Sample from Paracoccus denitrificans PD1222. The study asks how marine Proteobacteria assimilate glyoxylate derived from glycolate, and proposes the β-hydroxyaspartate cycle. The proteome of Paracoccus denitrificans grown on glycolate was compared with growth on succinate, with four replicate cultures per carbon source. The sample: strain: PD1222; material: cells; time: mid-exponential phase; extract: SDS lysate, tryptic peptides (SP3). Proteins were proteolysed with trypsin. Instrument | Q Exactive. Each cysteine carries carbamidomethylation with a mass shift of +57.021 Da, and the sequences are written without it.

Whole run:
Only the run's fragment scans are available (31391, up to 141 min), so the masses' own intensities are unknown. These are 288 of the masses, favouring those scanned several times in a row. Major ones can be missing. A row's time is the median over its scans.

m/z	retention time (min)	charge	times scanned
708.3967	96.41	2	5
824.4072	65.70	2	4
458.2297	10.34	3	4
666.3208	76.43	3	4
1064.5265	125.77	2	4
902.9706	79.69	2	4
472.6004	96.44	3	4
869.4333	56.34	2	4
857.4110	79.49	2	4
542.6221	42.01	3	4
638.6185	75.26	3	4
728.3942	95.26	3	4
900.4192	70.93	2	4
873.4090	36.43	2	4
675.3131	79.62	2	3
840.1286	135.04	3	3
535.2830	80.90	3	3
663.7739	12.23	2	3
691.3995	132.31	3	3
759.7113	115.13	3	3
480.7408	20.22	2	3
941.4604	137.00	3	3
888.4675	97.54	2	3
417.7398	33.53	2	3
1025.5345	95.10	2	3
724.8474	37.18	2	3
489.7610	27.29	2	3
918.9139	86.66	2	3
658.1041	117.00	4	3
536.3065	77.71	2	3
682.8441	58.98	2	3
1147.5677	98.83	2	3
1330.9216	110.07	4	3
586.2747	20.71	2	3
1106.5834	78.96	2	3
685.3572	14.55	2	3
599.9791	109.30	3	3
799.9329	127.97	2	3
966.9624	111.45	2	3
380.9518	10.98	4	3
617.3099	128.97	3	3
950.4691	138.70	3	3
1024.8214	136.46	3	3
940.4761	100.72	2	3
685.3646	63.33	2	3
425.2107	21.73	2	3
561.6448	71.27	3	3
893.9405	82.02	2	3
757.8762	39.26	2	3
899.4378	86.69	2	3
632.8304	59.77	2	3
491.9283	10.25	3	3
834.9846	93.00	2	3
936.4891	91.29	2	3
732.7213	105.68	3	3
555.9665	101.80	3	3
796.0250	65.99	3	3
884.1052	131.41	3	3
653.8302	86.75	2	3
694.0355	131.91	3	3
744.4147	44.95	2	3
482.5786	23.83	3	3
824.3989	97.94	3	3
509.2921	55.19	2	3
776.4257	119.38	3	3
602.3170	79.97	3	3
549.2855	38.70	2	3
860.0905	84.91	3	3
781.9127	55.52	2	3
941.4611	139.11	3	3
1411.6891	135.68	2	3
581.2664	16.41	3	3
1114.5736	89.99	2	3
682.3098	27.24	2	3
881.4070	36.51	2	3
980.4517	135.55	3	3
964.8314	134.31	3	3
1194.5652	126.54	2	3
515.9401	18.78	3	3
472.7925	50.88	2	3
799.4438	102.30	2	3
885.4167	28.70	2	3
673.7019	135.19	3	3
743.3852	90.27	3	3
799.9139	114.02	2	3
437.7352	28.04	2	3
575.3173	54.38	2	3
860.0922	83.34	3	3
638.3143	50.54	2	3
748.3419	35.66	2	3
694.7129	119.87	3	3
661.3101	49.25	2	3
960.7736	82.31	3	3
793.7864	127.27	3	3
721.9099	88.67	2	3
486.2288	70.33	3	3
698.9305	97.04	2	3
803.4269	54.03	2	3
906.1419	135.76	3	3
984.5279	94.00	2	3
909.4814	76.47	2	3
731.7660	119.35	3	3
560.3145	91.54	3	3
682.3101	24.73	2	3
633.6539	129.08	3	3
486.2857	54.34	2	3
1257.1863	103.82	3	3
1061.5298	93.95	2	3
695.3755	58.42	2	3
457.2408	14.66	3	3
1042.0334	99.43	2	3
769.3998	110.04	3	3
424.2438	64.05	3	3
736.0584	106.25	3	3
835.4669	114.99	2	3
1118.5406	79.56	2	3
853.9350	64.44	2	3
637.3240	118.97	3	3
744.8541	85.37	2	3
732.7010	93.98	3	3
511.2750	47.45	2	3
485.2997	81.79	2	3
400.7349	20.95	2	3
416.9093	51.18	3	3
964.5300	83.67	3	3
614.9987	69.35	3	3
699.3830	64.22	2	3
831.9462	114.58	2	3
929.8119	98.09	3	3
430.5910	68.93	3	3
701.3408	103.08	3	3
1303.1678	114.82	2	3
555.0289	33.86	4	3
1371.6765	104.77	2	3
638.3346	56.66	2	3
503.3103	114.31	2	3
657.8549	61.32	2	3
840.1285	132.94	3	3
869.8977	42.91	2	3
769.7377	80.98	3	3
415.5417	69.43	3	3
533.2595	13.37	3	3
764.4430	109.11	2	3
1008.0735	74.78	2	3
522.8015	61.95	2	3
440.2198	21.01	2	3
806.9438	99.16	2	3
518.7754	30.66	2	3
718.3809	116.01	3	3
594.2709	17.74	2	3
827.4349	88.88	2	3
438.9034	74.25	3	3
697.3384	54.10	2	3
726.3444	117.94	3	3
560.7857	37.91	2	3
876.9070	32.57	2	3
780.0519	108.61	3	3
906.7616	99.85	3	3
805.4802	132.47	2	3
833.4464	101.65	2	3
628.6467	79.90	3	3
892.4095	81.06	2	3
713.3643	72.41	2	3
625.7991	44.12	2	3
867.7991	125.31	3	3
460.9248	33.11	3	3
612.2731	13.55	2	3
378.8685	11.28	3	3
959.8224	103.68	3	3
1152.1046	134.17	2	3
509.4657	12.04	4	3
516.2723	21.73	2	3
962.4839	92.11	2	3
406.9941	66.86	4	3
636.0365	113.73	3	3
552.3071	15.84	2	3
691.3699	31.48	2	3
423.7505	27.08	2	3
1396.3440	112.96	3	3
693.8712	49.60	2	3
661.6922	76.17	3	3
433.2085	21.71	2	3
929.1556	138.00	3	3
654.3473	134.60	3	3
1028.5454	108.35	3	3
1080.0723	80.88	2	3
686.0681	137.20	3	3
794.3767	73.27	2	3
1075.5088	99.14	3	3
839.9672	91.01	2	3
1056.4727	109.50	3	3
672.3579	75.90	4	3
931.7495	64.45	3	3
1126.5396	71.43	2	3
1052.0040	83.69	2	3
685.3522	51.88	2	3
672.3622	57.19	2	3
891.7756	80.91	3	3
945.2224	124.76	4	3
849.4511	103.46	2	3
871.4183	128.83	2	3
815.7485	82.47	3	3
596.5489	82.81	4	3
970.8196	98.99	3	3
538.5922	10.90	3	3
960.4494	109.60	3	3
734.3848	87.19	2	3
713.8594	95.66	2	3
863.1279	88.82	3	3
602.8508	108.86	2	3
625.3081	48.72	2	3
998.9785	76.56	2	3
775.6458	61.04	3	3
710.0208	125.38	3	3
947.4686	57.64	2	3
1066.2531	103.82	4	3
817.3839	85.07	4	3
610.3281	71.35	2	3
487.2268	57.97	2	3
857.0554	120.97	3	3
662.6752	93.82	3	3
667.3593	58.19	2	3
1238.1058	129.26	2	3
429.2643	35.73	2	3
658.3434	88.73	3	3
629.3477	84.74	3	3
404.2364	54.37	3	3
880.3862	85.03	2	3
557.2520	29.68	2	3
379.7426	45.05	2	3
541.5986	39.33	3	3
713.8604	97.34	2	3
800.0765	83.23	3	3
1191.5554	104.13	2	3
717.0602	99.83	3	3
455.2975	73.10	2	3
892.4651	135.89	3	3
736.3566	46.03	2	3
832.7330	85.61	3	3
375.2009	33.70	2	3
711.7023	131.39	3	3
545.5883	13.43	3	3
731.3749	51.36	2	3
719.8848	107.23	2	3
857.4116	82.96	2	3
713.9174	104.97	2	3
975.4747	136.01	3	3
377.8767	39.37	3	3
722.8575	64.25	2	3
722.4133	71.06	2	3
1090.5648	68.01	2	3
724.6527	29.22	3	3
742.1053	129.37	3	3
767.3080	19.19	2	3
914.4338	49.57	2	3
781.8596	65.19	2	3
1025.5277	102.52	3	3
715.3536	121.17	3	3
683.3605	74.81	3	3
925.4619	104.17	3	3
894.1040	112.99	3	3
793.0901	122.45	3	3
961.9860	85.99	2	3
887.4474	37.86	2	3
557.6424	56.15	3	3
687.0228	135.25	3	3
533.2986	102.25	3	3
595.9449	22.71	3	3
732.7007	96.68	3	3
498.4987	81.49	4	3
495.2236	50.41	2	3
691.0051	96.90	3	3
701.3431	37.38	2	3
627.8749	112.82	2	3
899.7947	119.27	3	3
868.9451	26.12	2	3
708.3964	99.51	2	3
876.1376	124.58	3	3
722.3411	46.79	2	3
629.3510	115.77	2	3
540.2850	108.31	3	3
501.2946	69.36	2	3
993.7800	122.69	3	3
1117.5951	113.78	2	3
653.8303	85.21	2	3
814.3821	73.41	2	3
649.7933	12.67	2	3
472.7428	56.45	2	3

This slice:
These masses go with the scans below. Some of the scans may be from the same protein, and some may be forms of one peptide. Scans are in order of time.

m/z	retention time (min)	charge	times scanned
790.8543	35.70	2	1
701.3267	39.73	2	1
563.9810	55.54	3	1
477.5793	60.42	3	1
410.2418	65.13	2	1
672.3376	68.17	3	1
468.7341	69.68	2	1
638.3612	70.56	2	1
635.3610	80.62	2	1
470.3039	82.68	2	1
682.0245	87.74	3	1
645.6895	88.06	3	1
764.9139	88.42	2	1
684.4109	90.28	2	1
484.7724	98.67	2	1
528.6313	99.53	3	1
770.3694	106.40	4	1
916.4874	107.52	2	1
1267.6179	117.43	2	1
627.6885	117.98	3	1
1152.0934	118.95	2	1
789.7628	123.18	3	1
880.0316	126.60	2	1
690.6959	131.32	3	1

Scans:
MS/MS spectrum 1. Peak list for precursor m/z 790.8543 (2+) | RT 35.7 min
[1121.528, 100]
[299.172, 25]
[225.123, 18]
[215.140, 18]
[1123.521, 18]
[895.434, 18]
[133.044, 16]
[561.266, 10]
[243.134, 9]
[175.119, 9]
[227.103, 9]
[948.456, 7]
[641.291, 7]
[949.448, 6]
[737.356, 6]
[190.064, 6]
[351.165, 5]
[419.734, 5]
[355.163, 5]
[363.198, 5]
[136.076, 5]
Peaks accounted for: 175.12 y(1), 363.20 y(3), 737.36 y(6), 895.43 y(8), 1121.53 y(10), 561.27 y(10)^2, 641.29 y(11)^2, 243.13 b(2), 225.12 b(2)-H2O, 215.14 a(2), 227.10 internal PE, 133.04 immonium C(cam)
Top hit: ELGCPEGTCITSTR, firm
Protein: isochorismate synthase (Pden_2382, A1B4M8)

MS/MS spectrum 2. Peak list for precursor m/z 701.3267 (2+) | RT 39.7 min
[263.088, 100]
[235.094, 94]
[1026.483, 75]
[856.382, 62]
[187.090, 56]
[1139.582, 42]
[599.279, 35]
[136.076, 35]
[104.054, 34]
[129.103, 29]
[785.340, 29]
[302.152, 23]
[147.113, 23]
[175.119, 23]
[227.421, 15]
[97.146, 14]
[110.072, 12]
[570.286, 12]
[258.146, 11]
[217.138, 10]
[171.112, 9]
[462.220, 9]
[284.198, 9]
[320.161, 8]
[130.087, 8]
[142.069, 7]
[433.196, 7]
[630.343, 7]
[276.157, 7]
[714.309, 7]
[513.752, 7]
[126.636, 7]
Peaks accounted for: 147.11 y(1), 276.16 y(2), 462.22 y(4), 599.28 y(5), 714.31 y(6), 785.34 y(7), 856.38 y(8), 1026.48 y(10), 513.75 y(10)^2, 1139.58 y(11), 570.29 y(11)^2, 263.09 b(2), 433.20 b(4), 129.10 y(1)-H2O, 130.09 y(1)-NH3, 258.15 y(2)-H2O, 235.09 a(2), 171.11 internal IG, 284.20 internal IGL, 302.15 internal MIG, 104.05 immonium M, 110.07 immonium H
Top hit: MMIGLAADHGEEK, firm
Protein: Transposase, IS5 family (Pden_1007, A1B0S4)

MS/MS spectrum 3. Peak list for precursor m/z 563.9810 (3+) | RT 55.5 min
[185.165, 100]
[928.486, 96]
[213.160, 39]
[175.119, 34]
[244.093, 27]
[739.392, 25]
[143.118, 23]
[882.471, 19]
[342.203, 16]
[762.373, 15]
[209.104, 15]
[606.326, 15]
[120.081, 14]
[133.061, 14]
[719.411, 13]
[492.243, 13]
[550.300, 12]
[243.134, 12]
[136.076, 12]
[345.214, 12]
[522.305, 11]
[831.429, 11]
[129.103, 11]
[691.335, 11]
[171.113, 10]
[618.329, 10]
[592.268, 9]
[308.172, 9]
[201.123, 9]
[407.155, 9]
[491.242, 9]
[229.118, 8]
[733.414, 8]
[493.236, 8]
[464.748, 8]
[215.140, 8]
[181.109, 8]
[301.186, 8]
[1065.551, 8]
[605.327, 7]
Peaks accounted for: 175.12 y(1), 831.43 y(9), 928.49 y(10), 464.75 y(10)^2, 1065.55 y(11), 618.33 y(13)^2, 739.39 y(15)^2, 213.16 b(2), 342.20 b(3), 185.17 a(2), 143.12 internal VA-CO, 171.11 internal VA, 181.11 internal AH-CO, 201.12 internal VE-CO, 209.10 internal AH, 215.14 internal EL-CO, 229.12 internal VE, 243.13 internal EL, 308.17 internal VAH
Top hit: LVELVAHPGTGAAALDR, good
Protein: 3-hydroxyacyl-CoA dehydrogenase (Pden_5086, A1BCA2)

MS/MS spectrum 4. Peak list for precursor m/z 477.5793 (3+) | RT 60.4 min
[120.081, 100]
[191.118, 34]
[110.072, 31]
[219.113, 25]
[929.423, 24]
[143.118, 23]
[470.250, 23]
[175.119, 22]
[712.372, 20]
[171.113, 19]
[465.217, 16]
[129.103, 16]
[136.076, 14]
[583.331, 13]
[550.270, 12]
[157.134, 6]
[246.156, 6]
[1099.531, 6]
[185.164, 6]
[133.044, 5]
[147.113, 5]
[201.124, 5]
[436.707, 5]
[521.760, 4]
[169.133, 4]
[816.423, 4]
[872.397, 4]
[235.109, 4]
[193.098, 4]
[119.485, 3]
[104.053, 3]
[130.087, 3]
Peaks accounted for: 175.12 y(1), 246.16 y(2), 470.25 y(4), 583.33 y(5), 712.37 y(6), 872.40 y(7), 436.71 y(7)^2, 929.42 y(8), 465.22 y(8)^2, 521.76 y(9)^2, 1099.53 y(10), 550.27 y(10)^2, 219.11 b(2), 191.12 a(2), 143.12 internal IG-CO, 171.11 internal IG, 201.12 internal IS, 110.07 immonium H, 120.08 immonium F, 133.04 immonium C(cam)
Top hit: FAIGLGCEISHAR, firm
Protein: HTH cro/C1-type domain-containing protein (Pden_4472, A1BAJ2)

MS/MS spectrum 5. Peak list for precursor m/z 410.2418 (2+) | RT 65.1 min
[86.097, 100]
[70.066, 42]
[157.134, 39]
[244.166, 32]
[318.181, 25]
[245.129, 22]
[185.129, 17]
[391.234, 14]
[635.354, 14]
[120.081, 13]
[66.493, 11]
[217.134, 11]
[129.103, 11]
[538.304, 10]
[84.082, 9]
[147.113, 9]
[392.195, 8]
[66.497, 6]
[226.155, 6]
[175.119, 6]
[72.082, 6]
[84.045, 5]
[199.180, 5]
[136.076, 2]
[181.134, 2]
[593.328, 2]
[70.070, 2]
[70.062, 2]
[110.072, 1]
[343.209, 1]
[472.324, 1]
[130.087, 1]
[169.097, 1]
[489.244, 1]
Peaks accounted for: 147.11 y(1), 244.17 y(2), 391.23 y(3), 538.30 y(4), 635.35 y(5), 318.18 y(5)^2, 185.13 b(2), 129.10 y(1)-H2O, 130.09 y(1)-NH3, 226.16 y(2)-H2O, 157.13 a(2), 169.10 internal AP, 217.13 internal PF-CO, 245.13 internal PF, 392.20 internal PFF, 70.07 immonium P, 84.08 immonium K-NH3, 86.10 immonium L/I, 120.08 immonium F
Top hit: LAPFFPK, firm
Protein: Transposase, IS5 family (Pden_1007, A1B0S4)

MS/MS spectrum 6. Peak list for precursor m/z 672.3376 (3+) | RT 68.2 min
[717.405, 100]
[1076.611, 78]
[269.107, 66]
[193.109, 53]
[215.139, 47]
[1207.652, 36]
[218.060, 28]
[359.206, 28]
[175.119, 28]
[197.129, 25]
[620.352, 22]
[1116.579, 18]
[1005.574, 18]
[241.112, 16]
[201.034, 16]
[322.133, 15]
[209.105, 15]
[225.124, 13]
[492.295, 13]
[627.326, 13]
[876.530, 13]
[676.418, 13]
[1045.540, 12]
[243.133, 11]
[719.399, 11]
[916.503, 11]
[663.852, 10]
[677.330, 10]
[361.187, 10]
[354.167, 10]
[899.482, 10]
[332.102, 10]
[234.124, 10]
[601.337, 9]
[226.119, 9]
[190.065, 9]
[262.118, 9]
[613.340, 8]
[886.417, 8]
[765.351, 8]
Peaks accounted for: 175.12 y(1), 492.30 y(4), 620.35 y(6), 717.41 y(7), 359.21 y(7)^2, 916.50 y(9), 1045.54 y(10), 1116.58 y(11), 627.33 y(12)^2, 899.48 y(17)^2, 218.06 b(2), 332.10 b(3), 190.07 a(2), 226.12 internal PGA, 361.19 internal NFV
Top hit: GCNFVLAHAEAQPGAAFVR, firm
Protein: Uncharacterized protein (Pden_3486, A1B7R2)

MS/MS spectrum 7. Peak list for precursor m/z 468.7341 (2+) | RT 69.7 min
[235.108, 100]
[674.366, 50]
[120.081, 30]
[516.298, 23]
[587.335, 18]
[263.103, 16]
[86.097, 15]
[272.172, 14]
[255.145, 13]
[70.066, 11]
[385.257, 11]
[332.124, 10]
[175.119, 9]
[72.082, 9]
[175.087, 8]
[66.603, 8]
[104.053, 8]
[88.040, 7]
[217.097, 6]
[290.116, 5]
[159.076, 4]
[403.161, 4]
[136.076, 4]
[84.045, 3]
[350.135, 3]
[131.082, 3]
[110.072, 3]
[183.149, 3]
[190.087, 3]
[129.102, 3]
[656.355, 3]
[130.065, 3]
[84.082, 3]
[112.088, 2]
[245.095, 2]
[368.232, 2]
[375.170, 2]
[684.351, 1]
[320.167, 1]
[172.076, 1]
Peaks accounted for: 175.12 y(1), 272.17 y(2), 385.26 y(3), 516.30 y(4), 587.34 y(5), 674.37 y(6), 263.10 b(2), 350.14 b(3), 255.15 y(2)-NH3, 368.23 y(3)-NH3, 656.36 y(6)-H2O, 245.10 b(2)-H2O, 332.12 b(3)-H2O, 403.16 b(4)-H2O, 88.04 a(1), 235.11 a(2), 131.08 internal SA-CO, 159.08 internal SA, 290.12 internal SAM, 70.07 immonium P, 86.10 immonium L/I, 104.05 immonium M, 112.09 immonium R-NH3, 120.08 immonium F
Top hit: DFSAMLPR, firm
Protein: 3-hydroxyisobutyrate dehydrogenase (Pden_4482, A1BAK2)

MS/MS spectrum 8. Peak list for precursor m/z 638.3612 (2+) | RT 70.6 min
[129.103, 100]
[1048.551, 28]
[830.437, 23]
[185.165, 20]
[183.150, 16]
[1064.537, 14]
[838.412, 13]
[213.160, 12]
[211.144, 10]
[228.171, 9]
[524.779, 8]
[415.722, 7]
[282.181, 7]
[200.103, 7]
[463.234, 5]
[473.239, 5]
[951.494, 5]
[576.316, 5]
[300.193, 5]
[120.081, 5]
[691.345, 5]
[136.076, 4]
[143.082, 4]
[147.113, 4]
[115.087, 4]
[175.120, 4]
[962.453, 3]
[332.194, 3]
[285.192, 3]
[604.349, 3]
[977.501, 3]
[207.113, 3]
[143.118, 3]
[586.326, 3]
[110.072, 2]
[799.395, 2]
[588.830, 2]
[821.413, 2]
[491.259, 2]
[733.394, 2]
Peaks accounted for: 147.11 y(1), 332.19 y(3), 463.23 y(4), 576.32 y(5), 691.35 y(6), 838.41 y(7), 951.49 y(8), 1048.55 y(9), 524.78 y(9)^2, 588.83 y(10)^2, 228.17 b(2), 129.10 y(1)-H2O, 211.14 b(2)-NH3, 473.24 internal PLFD, 586.33 internal PLFDI, 120.08 immonium F
Top hit: VKPLFDIMGQK, firm
Protein: 3-hydroxyisobutyrate dehydrogenase (Pden_4482, A1BAK2)

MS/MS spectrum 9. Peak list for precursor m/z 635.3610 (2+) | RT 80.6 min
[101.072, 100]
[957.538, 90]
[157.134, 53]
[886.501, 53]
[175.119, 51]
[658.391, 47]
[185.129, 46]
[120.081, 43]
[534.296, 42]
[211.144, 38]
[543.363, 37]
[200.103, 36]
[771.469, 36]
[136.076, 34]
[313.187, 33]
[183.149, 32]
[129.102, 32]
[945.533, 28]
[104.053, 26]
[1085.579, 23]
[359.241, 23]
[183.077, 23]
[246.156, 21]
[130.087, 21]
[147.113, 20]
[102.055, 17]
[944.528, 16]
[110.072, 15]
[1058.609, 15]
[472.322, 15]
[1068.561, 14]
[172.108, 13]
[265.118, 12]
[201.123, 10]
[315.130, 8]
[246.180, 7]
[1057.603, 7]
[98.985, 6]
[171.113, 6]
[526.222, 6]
Peaks accounted for: 175.12 y(1), 246.16 y(2), 359.24 y(3), 472.32 y(4), 543.36 y(5), 658.39 y(6), 771.47 y(7), 886.50 y(8), 957.54 y(9), 185.13 b(2), 313.19 b(3), 1068.56 y(10)-NH3, 534.30 y(10)-H2O^2, 157.13 a(2), 172.11 internal AQ-CO, 200.10 internal AQ, 315.13 internal QAD, 101.07 immonium Q
Top hit: LAQADLDAILAR, firm
Protein: 3-hydroxyacyl-CoA dehydrogenase (Pden_5086, A1BCA2)

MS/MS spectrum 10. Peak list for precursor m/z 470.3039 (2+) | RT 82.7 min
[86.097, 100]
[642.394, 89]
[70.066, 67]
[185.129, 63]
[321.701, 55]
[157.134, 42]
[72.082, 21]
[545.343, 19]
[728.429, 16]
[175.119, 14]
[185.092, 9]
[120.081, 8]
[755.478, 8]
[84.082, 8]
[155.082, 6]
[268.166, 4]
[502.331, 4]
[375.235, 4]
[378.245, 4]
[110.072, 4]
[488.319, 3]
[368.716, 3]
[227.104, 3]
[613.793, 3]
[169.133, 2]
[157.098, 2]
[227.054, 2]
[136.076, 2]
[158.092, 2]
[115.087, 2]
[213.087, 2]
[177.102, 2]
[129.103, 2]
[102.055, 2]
Peaks accounted for: 175.12 y(1), 375.24 y(3), 488.32 y(4), 545.34 y(5), 642.39 y(6), 321.70 y(6)^2, 755.48 y(7), 378.25 y(7)^2, 185.13 b(2), 158.09 y(1)-NH3, 157.13 a(2), 155.08 internal PG, 268.17 internal LPG, 70.07 immonium P, 86.10 immonium L/I
Top hit: ALLPGLLSR, firm
Protein: Amino acid/amide ABC transporter membrane protein 1, HAAT family (Pden_5096, A1BCB2)

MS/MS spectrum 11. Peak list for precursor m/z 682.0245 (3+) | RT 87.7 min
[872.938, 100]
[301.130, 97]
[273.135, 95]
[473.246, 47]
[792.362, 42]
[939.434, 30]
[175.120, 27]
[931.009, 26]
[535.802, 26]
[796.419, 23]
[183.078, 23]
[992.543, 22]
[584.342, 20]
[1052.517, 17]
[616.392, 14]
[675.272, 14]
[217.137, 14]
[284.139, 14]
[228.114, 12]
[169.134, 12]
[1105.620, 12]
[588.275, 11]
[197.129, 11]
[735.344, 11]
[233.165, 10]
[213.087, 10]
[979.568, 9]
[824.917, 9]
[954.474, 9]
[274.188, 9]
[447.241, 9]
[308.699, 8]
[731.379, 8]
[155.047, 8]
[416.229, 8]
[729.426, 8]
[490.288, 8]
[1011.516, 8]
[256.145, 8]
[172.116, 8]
Peaks accounted for: 175.12 y(1), 416.23 y(4), 473.25 y(5), 588.28 y(6), 735.34 y(7), 792.36 y(8), 939.43 y(9), 1052.52 y(10), 584.34 b(6), 796.42 b(8), 447.24 b(9)^2, 992.54 b(10), 1105.62 b(11)
Top hit: KTASPVPDPVLFGFDGPSGR, firm
Protein: isochorismate synthase (Pden_2382, A1B4M8)

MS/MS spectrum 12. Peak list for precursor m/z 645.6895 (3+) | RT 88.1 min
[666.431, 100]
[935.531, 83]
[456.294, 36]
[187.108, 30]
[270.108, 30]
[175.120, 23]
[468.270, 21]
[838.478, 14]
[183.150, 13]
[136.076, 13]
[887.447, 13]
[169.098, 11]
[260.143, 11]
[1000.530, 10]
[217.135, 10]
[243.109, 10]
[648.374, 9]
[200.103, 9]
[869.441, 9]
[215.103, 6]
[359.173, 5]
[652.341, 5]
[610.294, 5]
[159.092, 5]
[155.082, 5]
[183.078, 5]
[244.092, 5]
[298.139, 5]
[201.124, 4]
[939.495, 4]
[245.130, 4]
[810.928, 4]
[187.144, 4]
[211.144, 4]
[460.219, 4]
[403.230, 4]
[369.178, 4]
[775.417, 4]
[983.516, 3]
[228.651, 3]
Peaks accounted for: 175.12 y(1), 456.29 y(4), 228.65 y(4)^2, 666.43 y(6), 838.48 y(8), 935.53 y(9), 468.27 y(9)^2, 260.14 b(2), 887.45 b(8), 1000.53 b(9), 869.44 b(8)-H2O, 155.08 internal PG, 169.10 internal PA, 183.15 internal LP-CO, 211.14 internal LP, 217.14 internal PF-CO, 245.13 internal PF, 270.11 internal PGD, 359.17 internal PFN, 460.22 internal PFNT
Top hit: MKPAPFNTLPGDPLPLAR, good
Protein: Alpha/beta hydrolase fold protein (Pden_1831, A1B334)

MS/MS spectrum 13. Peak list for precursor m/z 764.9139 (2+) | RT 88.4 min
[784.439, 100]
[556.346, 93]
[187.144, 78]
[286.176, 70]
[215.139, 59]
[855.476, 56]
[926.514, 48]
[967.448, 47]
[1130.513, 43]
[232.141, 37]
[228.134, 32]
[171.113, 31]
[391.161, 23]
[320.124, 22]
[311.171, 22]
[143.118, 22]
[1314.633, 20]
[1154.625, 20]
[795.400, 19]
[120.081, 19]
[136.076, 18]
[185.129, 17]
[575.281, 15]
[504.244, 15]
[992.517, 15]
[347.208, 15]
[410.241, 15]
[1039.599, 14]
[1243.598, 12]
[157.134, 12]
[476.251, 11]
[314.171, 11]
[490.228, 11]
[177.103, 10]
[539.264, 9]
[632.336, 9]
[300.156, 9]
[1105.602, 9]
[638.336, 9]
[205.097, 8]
Peaks accounted for: 556.35 y(6), 784.44 y(8), 855.48 y(9), 926.51 y(10), 1039.60 y(11), 1154.63 y(12), 171.11 b(2), 228.13 b(3), 490.23 b(5), 143.12 a(2), 157.13 internal LA-CO, 177.10 internal GF-CO, 185.13 internal LA, 205.10 internal GF, 300.16 internal DLA, 311.17 internal PGGV, 320.12 internal GFD, 391.16 internal AGFD, 410.24 internal PGGVV, 539.26 internal PMPGGV, 120.08 immonium F
Top hit: VAGFDLAAPMPGGVVK, firm
Protein: 3-hydroxyisobutyrate dehydrogenase (Pden_4482, A1BAK2)
Likely interfering peptide: TIALYGDYTLADGR, charge 2, m/z 764.89; its peaks: 215.14 b(2), 232.14 y(2), 286.18 b(3), 632.34 y(6), 795.40 y(7), 967.45 y(9), 1130.51 y(10), 1243.60 y(11), 1314.63 y(12)

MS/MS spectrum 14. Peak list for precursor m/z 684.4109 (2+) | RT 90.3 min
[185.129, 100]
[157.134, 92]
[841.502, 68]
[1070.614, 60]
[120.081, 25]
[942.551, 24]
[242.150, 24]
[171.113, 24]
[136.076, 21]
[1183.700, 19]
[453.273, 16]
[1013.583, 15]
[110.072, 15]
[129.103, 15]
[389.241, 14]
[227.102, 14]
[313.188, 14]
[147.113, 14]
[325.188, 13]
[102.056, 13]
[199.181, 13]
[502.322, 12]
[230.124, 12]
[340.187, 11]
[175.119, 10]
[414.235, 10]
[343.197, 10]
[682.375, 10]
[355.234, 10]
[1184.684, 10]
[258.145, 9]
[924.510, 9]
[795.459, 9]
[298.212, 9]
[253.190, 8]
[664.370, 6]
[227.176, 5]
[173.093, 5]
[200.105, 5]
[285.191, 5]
Peaks accounted for: 147.11 y(1), 389.24 y(3), 502.32 y(4), 841.50 y(7), 942.55 y(8), 1013.58 y(9), 1070.61 y(10), 1183.70 y(11), 185.13 b(2), 298.21 b(3), 355.23 b(4), 129.10 y(1)-H2O, 258.15 y(2)-H2O, 157.13 a(2), 171.11 internal IG, 173.09 internal AT, 199.18 internal LI-CO, 227.10 internal PE, 227.18 internal LI, 242.15 internal IGA, 340.19 internal PEL, 343.20 internal IGAT, 453.27 internal PELL, 102.06 immonium E
Top hit: ALIGATPELLIEK, firm
Protein: isochorismate synthase (Pden_2382, A1B4M8)

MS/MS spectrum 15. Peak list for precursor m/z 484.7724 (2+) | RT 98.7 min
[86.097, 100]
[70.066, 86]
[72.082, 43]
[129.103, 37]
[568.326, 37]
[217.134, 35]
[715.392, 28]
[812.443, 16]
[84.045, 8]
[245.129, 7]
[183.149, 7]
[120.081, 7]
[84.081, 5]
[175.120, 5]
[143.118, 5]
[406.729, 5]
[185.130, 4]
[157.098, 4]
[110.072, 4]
Peaks accounted for: 175.12 y(1), 568.33 y(4), 715.39 y(5), 812.44 y(6), 406.73 y(6)^2, 157.10 b(2), 129.10 a(2), 217.13 internal PF-CO, 245.13 internal PF, 70.07 immonium P, 72.08 immonium V, 120.08 immonium F
Top hit: GVPFFFVR, firm
Protein: HTH cro/C1-type domain-containing protein (Pden_4472, A1BAJ2)

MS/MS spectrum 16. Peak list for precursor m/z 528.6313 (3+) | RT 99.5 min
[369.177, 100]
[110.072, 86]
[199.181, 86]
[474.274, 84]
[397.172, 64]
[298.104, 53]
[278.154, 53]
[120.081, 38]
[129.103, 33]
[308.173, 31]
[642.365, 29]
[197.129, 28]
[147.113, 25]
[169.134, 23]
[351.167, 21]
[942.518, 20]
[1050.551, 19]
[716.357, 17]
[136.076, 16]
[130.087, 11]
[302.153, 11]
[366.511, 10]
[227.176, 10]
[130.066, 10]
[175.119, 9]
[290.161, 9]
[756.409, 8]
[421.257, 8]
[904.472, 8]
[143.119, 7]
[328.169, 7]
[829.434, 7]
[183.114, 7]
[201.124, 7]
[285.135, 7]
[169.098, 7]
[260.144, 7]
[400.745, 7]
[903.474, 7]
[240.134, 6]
Peaks accounted for: 147.11 y(1), 278.15 y(2), 474.27 y(4), 642.37 y(6), 756.41 y(7), 903.47 y(8), 1050.55 y(9), 227.18 b(2), 942.52 b(8), 129.10 y(1)-H2O, 130.09 y(1)-NH3, 260.14 y(2)-H2O, 199.18 a(2), 169.10 internal PA, 169.13 internal PV-CO, 197.13 internal PV, 285.14 internal HF, 308.17 internal GLH, 328.17 internal PVM, 421.26 internal LGLH, 110.07 immonium H, 120.08 immonium F, 904.47 y(8) isotope
Top hit: LLGLHFFNPAPVMK, firm
Protein: 3-hydroxyacyl-CoA dehydrogenase (Pden_5086, A1BCA2)

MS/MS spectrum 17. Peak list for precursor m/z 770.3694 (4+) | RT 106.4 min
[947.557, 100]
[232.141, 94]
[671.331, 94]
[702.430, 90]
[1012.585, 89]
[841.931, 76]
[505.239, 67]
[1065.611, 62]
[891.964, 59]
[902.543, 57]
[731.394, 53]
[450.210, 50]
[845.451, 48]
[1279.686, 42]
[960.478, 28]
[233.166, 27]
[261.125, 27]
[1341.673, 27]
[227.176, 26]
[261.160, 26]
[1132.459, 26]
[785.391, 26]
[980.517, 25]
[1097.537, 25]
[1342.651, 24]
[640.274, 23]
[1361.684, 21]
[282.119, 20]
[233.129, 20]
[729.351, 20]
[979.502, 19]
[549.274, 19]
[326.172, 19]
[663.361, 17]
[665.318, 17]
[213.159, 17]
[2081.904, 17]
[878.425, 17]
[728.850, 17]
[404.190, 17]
Peaks accounted for: 232.14 y(2), 404.19 y(4), 505.24 y(5), 845.45 y(8), 960.48 y(9), 1097.54 y(10), 549.27 y(10)^2, 1341.67 y(12), 671.33 y(12)^2, 728.85 y(13)^2, 785.39 y(14)^2, 841.93 y(15)^2, 282.12 b(3), 450.21 b(5), 1132.46 b(13)-H2O, 640.27 b(14)-H2O^2, 213.16 internal VL, 227.18 internal LL, 326.17 internal LDP, 729.35 y(13)^2 isotope
Top hit: SGHPAPGSGGEESFVLLDPFHDNLLTGDGR, good
Protein: Alpha/beta hydrolase fold protein (Pden_1831, A1B334)

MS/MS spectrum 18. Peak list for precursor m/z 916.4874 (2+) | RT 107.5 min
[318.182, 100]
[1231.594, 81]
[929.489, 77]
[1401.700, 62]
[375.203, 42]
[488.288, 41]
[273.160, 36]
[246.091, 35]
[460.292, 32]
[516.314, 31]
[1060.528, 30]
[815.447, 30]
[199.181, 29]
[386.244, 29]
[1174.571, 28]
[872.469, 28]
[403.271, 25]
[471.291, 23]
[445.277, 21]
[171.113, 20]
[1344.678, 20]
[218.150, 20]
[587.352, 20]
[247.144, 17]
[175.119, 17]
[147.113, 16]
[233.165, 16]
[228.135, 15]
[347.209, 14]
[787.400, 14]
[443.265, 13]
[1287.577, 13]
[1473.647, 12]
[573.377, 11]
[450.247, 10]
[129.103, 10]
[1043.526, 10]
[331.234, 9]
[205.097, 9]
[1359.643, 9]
Peaks accounted for: 147.11 y(1), 218.15 y(2), 331.23 y(3), 445.28 y(4), 516.31 y(5), 587.35 y(6), 815.45 y(8), 872.47 y(9), 929.49 y(10), 1060.53 y(11), 1174.57 y(12), 1231.59 y(13), 1344.68 y(14), 1401.70 y(15), 171.11 b(2), 318.18 b(3), 488.29 b(5), 129.10 y(1)-H2O, 460.29 a(5), 205.10 internal GF, 228.14 internal NL, 246.09 internal NM, 375.20 internal GFIG
Top hit: IGFIGLGNMGGPMAANLAK, good
Protein: 3-hydroxyisobutyrate dehydrogenase (Pden_4482, A1BAK2)

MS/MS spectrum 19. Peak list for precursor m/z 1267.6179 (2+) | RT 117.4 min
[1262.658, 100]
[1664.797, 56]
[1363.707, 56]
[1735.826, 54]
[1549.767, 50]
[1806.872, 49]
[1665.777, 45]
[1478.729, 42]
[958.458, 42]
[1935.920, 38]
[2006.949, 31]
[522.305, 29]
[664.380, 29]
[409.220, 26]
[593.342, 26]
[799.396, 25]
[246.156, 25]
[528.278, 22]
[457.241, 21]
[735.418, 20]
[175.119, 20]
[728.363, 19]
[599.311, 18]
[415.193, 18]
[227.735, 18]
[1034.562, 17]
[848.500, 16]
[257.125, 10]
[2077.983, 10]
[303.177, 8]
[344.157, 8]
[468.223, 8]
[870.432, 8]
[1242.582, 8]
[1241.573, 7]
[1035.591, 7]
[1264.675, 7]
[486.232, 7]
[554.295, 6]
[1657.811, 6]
Peaks accounted for: 175.12 y(1), 246.16 y(2), 409.22 y(3), 522.31 y(4), 593.34 y(5), 664.38 y(6), 735.42 y(7), 848.50 y(8), 1034.56 y(10), 1262.66 y(12), 1363.71 y(13), 1478.73 y(14), 1549.77 y(15), 1664.80 y(16), 1735.83 y(17), 1806.87 y(18), 1935.92 y(19), 2006.95 y(20), 2077.98 y(21), 457.24 b(4), 528.28 b(5), 599.31 b(6), 728.36 b(7), 799.40 b(8), 870.43 b(9), 257.13 internal QQ, 344.16 internal SQQ, 415.19 internal SQQA
Top hit: LSQQAAEAADADTPMGELAAALYAR, firm
Protein: 3-hydroxyisobutyrate dehydrogenase (Pden_4482, A1BAK2)

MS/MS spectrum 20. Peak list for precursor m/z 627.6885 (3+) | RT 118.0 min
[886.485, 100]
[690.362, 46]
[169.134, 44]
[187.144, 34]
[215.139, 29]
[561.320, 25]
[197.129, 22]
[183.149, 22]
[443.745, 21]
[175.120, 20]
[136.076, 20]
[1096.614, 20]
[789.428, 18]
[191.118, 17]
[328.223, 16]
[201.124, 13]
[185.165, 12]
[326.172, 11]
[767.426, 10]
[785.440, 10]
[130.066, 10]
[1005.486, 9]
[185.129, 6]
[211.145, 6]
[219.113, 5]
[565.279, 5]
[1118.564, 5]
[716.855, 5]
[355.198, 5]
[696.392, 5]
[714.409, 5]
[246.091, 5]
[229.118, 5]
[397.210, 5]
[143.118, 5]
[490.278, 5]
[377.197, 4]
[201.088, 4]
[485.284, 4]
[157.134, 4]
Peaks accounted for: 175.12 y(1), 377.20 y(3), 490.28 y(4), 561.32 y(5), 690.36 y(6), 789.43 y(7), 886.49 y(8), 443.75 y(8)^2, 1096.61 y(10), 215.14 b(2), 328.22 b(3), 714.41 b(7), 785.44 b(8), 197.13 b(2)-H2O, 696.39 b(7)-H2O, 767.43 b(8)-H2O, 187.14 a(2), 157.13 internal AL-CO, 183.15 internal PI-CO, 185.13 internal AL, 201.09 internal EA, 201.12 internal VE-CO, 211.15 internal PI, 229.12 internal VE, 326.17 internal PVE, 397.21 internal PVEA
Top hit: TLLVESAAPIPVEALMAR, firm
Protein: isochorismate synthase (Pden_2382, A1B4M8)

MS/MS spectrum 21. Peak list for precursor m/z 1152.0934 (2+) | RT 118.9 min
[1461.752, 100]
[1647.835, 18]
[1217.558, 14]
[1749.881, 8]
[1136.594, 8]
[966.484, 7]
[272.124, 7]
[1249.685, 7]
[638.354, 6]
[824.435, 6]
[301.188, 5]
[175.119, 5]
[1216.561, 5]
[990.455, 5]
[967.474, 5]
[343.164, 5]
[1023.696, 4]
Peaks accounted for: 175.12 y(1), 966.48 y(9), 1136.59 y(11), 1249.69 y(12), 1461.75 y(14), 1647.84 y(15), 638.35 b(7)-H2O, 824.44 b(8)-H2O, 272.12 internal AEA, 343.16 internal AEAA
Top hit: LVAEAATWPDIAVGGASYGWLR, good
Protein: Alpha/beta hydrolase fold protein (Pden_1831, A1B334)

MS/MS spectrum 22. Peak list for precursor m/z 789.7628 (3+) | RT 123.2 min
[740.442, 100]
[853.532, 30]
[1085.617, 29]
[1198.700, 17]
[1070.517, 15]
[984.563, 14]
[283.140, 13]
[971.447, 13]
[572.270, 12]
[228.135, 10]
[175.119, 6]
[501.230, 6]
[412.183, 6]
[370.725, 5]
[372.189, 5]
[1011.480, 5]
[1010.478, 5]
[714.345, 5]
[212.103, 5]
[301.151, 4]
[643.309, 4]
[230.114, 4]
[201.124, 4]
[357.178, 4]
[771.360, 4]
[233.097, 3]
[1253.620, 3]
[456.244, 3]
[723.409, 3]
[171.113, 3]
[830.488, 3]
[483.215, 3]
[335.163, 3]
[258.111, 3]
Peaks accounted for: 175.12 y(1), 740.44 y(7), 370.73 y(7)^2, 853.53 y(8), 984.56 y(9), 1085.62 y(10), 1198.70 y(11), 230.11 b(3), 301.15 b(4), 372.19 b(5), 501.23 b(6), 572.27 b(7), 643.31 b(8), 714.35 b(9), 771.36 b(10), 971.45 b(12), 1070.52 b(13), 723.41 y(7)-NH3, 212.10 b(3)-H2O, 283.14 b(4)-H2O, 483.22 b(6)-H2O, 233.10 internal TM, 258.11 internal GAE, 357.18 internal GAEV
Top hit: AASAAEAAAGAEVVITMLPNGAILR, firm
Protein: 3-hydroxyisobutyrate dehydrogenase (Pden_4482, A1BAK2)

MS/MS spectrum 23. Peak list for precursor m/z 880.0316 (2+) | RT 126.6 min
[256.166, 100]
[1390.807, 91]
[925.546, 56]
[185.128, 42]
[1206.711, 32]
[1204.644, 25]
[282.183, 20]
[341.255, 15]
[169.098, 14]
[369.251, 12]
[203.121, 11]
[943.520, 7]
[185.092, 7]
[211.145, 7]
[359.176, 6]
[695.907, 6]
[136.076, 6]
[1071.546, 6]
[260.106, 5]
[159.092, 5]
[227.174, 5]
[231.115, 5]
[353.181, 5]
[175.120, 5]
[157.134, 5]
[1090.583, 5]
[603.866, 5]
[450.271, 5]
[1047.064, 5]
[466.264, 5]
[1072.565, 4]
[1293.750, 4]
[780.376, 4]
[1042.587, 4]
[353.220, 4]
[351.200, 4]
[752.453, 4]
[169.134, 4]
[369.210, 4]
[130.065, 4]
Peaks accounted for: 175.12 y(1), 925.55 y(9), 1206.71 y(12), 603.87 y(12)^2, 1293.75 y(13), 1390.81 y(14), 695.91 y(14)^2, 752.45 y(15)^2, 185.13 b(2), 256.17 b(3), 369.25 b(4), 157.13 a(2), 341.26 a(4), 169.10 internal PA, 185.09 internal PS, 211.15 internal LP, 227.17 internal LI, 282.18 internal ALP, 353.18 internal PSPA, 353.22 internal AALP, 450.27 internal PALPA, 466.26 internal PSPAL
Top hit: LAALPSPALPALIALGDR, good
Protein: Alpha/beta hydrolase fold protein (Pden_1831, A1B334)

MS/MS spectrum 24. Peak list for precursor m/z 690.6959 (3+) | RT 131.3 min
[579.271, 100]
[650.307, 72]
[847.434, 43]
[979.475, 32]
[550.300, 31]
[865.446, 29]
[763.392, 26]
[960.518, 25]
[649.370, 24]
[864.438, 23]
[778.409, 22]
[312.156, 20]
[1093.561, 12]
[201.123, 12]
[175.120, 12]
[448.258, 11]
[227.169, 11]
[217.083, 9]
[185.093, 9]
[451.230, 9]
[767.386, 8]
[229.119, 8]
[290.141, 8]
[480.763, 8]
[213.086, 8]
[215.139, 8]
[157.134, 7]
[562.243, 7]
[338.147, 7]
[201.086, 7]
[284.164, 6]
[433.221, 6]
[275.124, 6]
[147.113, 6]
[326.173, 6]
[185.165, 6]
Peaks accounted for: 175.12 y(1), 579.27 y(4), 290.14 y(4)^2, 650.31 y(5), 763.39 y(6), 864.44 y(7), 979.48 y(8), 338.15 b(3), 451.23 b(4), 550.30 b(5), 649.37 b(6), 778.41 b(7), 865.45 b(8), 433.22 b(8)^2, 562.24 y(4)-NH3, 847.43 b(8)-H2O, 960.52 b(9)-H2O, 480.76 b(9)-H2O^2, 201.12 internal SI, 215.14 internal TL, 217.08 internal ES, 229.12 internal VE
Top hit: EHALVVESILDTLAPFCR, firm
Protein: isochorismate synthase (Pden_2382, A1B4M8)

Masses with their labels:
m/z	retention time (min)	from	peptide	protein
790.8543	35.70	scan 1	ELGCPEGTCITSTR	isochorismate synthase (A1B4M8)
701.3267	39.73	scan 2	MMIGLAADHGEEK	Transposase, IS5 family (A1B0S4)
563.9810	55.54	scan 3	LVELVAHPGTGAAALDR	3-hydroxyacyl-CoA dehydrogenase (A1BCA2)
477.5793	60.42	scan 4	FAIGLGCEISHAR	HTH cro/C1-type domain-containing protein (A1BAJ2)
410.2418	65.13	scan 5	LAPFFPK	Transposase, IS5 family (A1B0S4)
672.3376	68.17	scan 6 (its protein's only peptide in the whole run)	GCNFVLAHAEAQPGAAFVR	Uncharacterized protein (A1B7R2) (rests on one peptide)
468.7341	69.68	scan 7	DFSAMLPR	3-hydroxyisobutyrate dehydrogenase (A1BAK2)
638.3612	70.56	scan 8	VKPLFDIMGQK	3-hydroxyisobutyrate dehydrogenase (A1BAK2)
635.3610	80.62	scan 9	LAQADLDAILAR	3-hydroxyacyl-CoA dehydrogenase (A1BCA2)
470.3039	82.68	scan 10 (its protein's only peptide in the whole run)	ALLPGLLSR	Amino acid/amide ABC transporter membrane protein 1, HAAT family (A1BCB2) (rests on one peptide)
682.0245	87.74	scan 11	KTASPVPDPVLFGFDGPSGR	isochorismate synthase (A1B4M8)
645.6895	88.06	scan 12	MKPAPFNTLPGDPLPLAR	Alpha/beta hydrolase fold protein (A1B334)
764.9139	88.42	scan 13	VAGFDLAAPMPGGVVK	3-hydroxyisobutyrate dehydrogenase (A1BAK2)
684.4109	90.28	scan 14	ALIGATPELLIEK	isochorismate synthase (A1B4M8)
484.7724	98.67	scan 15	GVPFFFVR	HTH cro/C1-type domain-containing protein (A1BAJ2)
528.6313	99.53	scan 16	LLGLHFFNPAPVMK	3-hydroxyacyl-CoA dehydrogenase (A1BCA2)
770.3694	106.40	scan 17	SGHPAPGSGGEESFVLLDPFHDNLLTGDGR	Alpha/beta hydrolase fold protein (A1B334)
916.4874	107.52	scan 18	IGFIGLGNMGGPMAANLAK	3-hydroxyisobutyrate dehydrogenase (A1BAK2)
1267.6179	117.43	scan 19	LSQQAAEAADADTPMGELAAALYAR	3-hydroxyisobutyrate dehydrogenase (A1BAK2)
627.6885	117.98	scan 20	TLLVESAAPIPVEALMAR	isochorismate synthase (A1B4M8)
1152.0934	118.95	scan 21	LVAEAATWPDIAVGGASYGWLR	Alpha/beta hydrolase fold protein (A1B334)
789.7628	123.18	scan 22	AASAAEAAAGAEVVITMLPNGAILR	3-hydroxyisobutyrate dehydrogenase (A1BAK2)
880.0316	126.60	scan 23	LAALPSPALPALIALGDR	Alpha/beta hydrolase fold protein (A1B334)
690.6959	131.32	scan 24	EHALVVESILDTLAPFCR	isochorismate synthase (A1B4M8)

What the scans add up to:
- Scans 1, 11, 14, 20 and 24: 5 peptides of isochorismate synthase (Pden_2382, A1B4M8). These scans cover residues 17-36, 149-166, 191-203 and 242-273 of its 407 residues.
- Scans 2 and 5: 2 peptides of Transposase, IS5 family (Pden_1007, A1B0S4). These scans cover residues 15-21 and 76-88 of its 123 residues.
- Scans 3, 9 and 16: 3 peptides of 3-hydroxyacyl-CoA dehydrogenase (Pden_5086, A1BCA2). These scans cover residues 57-68 and 134-164 of its 371 residues.
- Scans 4 and 15: 2 peptides of HTH cro/C1-type domain-containing protein (Pden_4472, A1BAJ2). These scans cover residues 313-320 and 394-406 of its 464 residues.
- Scans 7, 8, 13, 18, 19 and 22: 6 peptides of 3-hydroxyisobutyrate dehydrogenase (Pden_4482, A1BAK2). These scans cover residues 3-21, 26-66, 138-148, 241-265 and 276-283 of its 291 residues.
- Scans 12, 17, 21 and 23: 4 peptides of Alpha/beta hydrolase fold protein (Pden_1831, A1B334). These scans cover residues 1-18, 177-206, 211-232 and 241-258 of its 314 residues.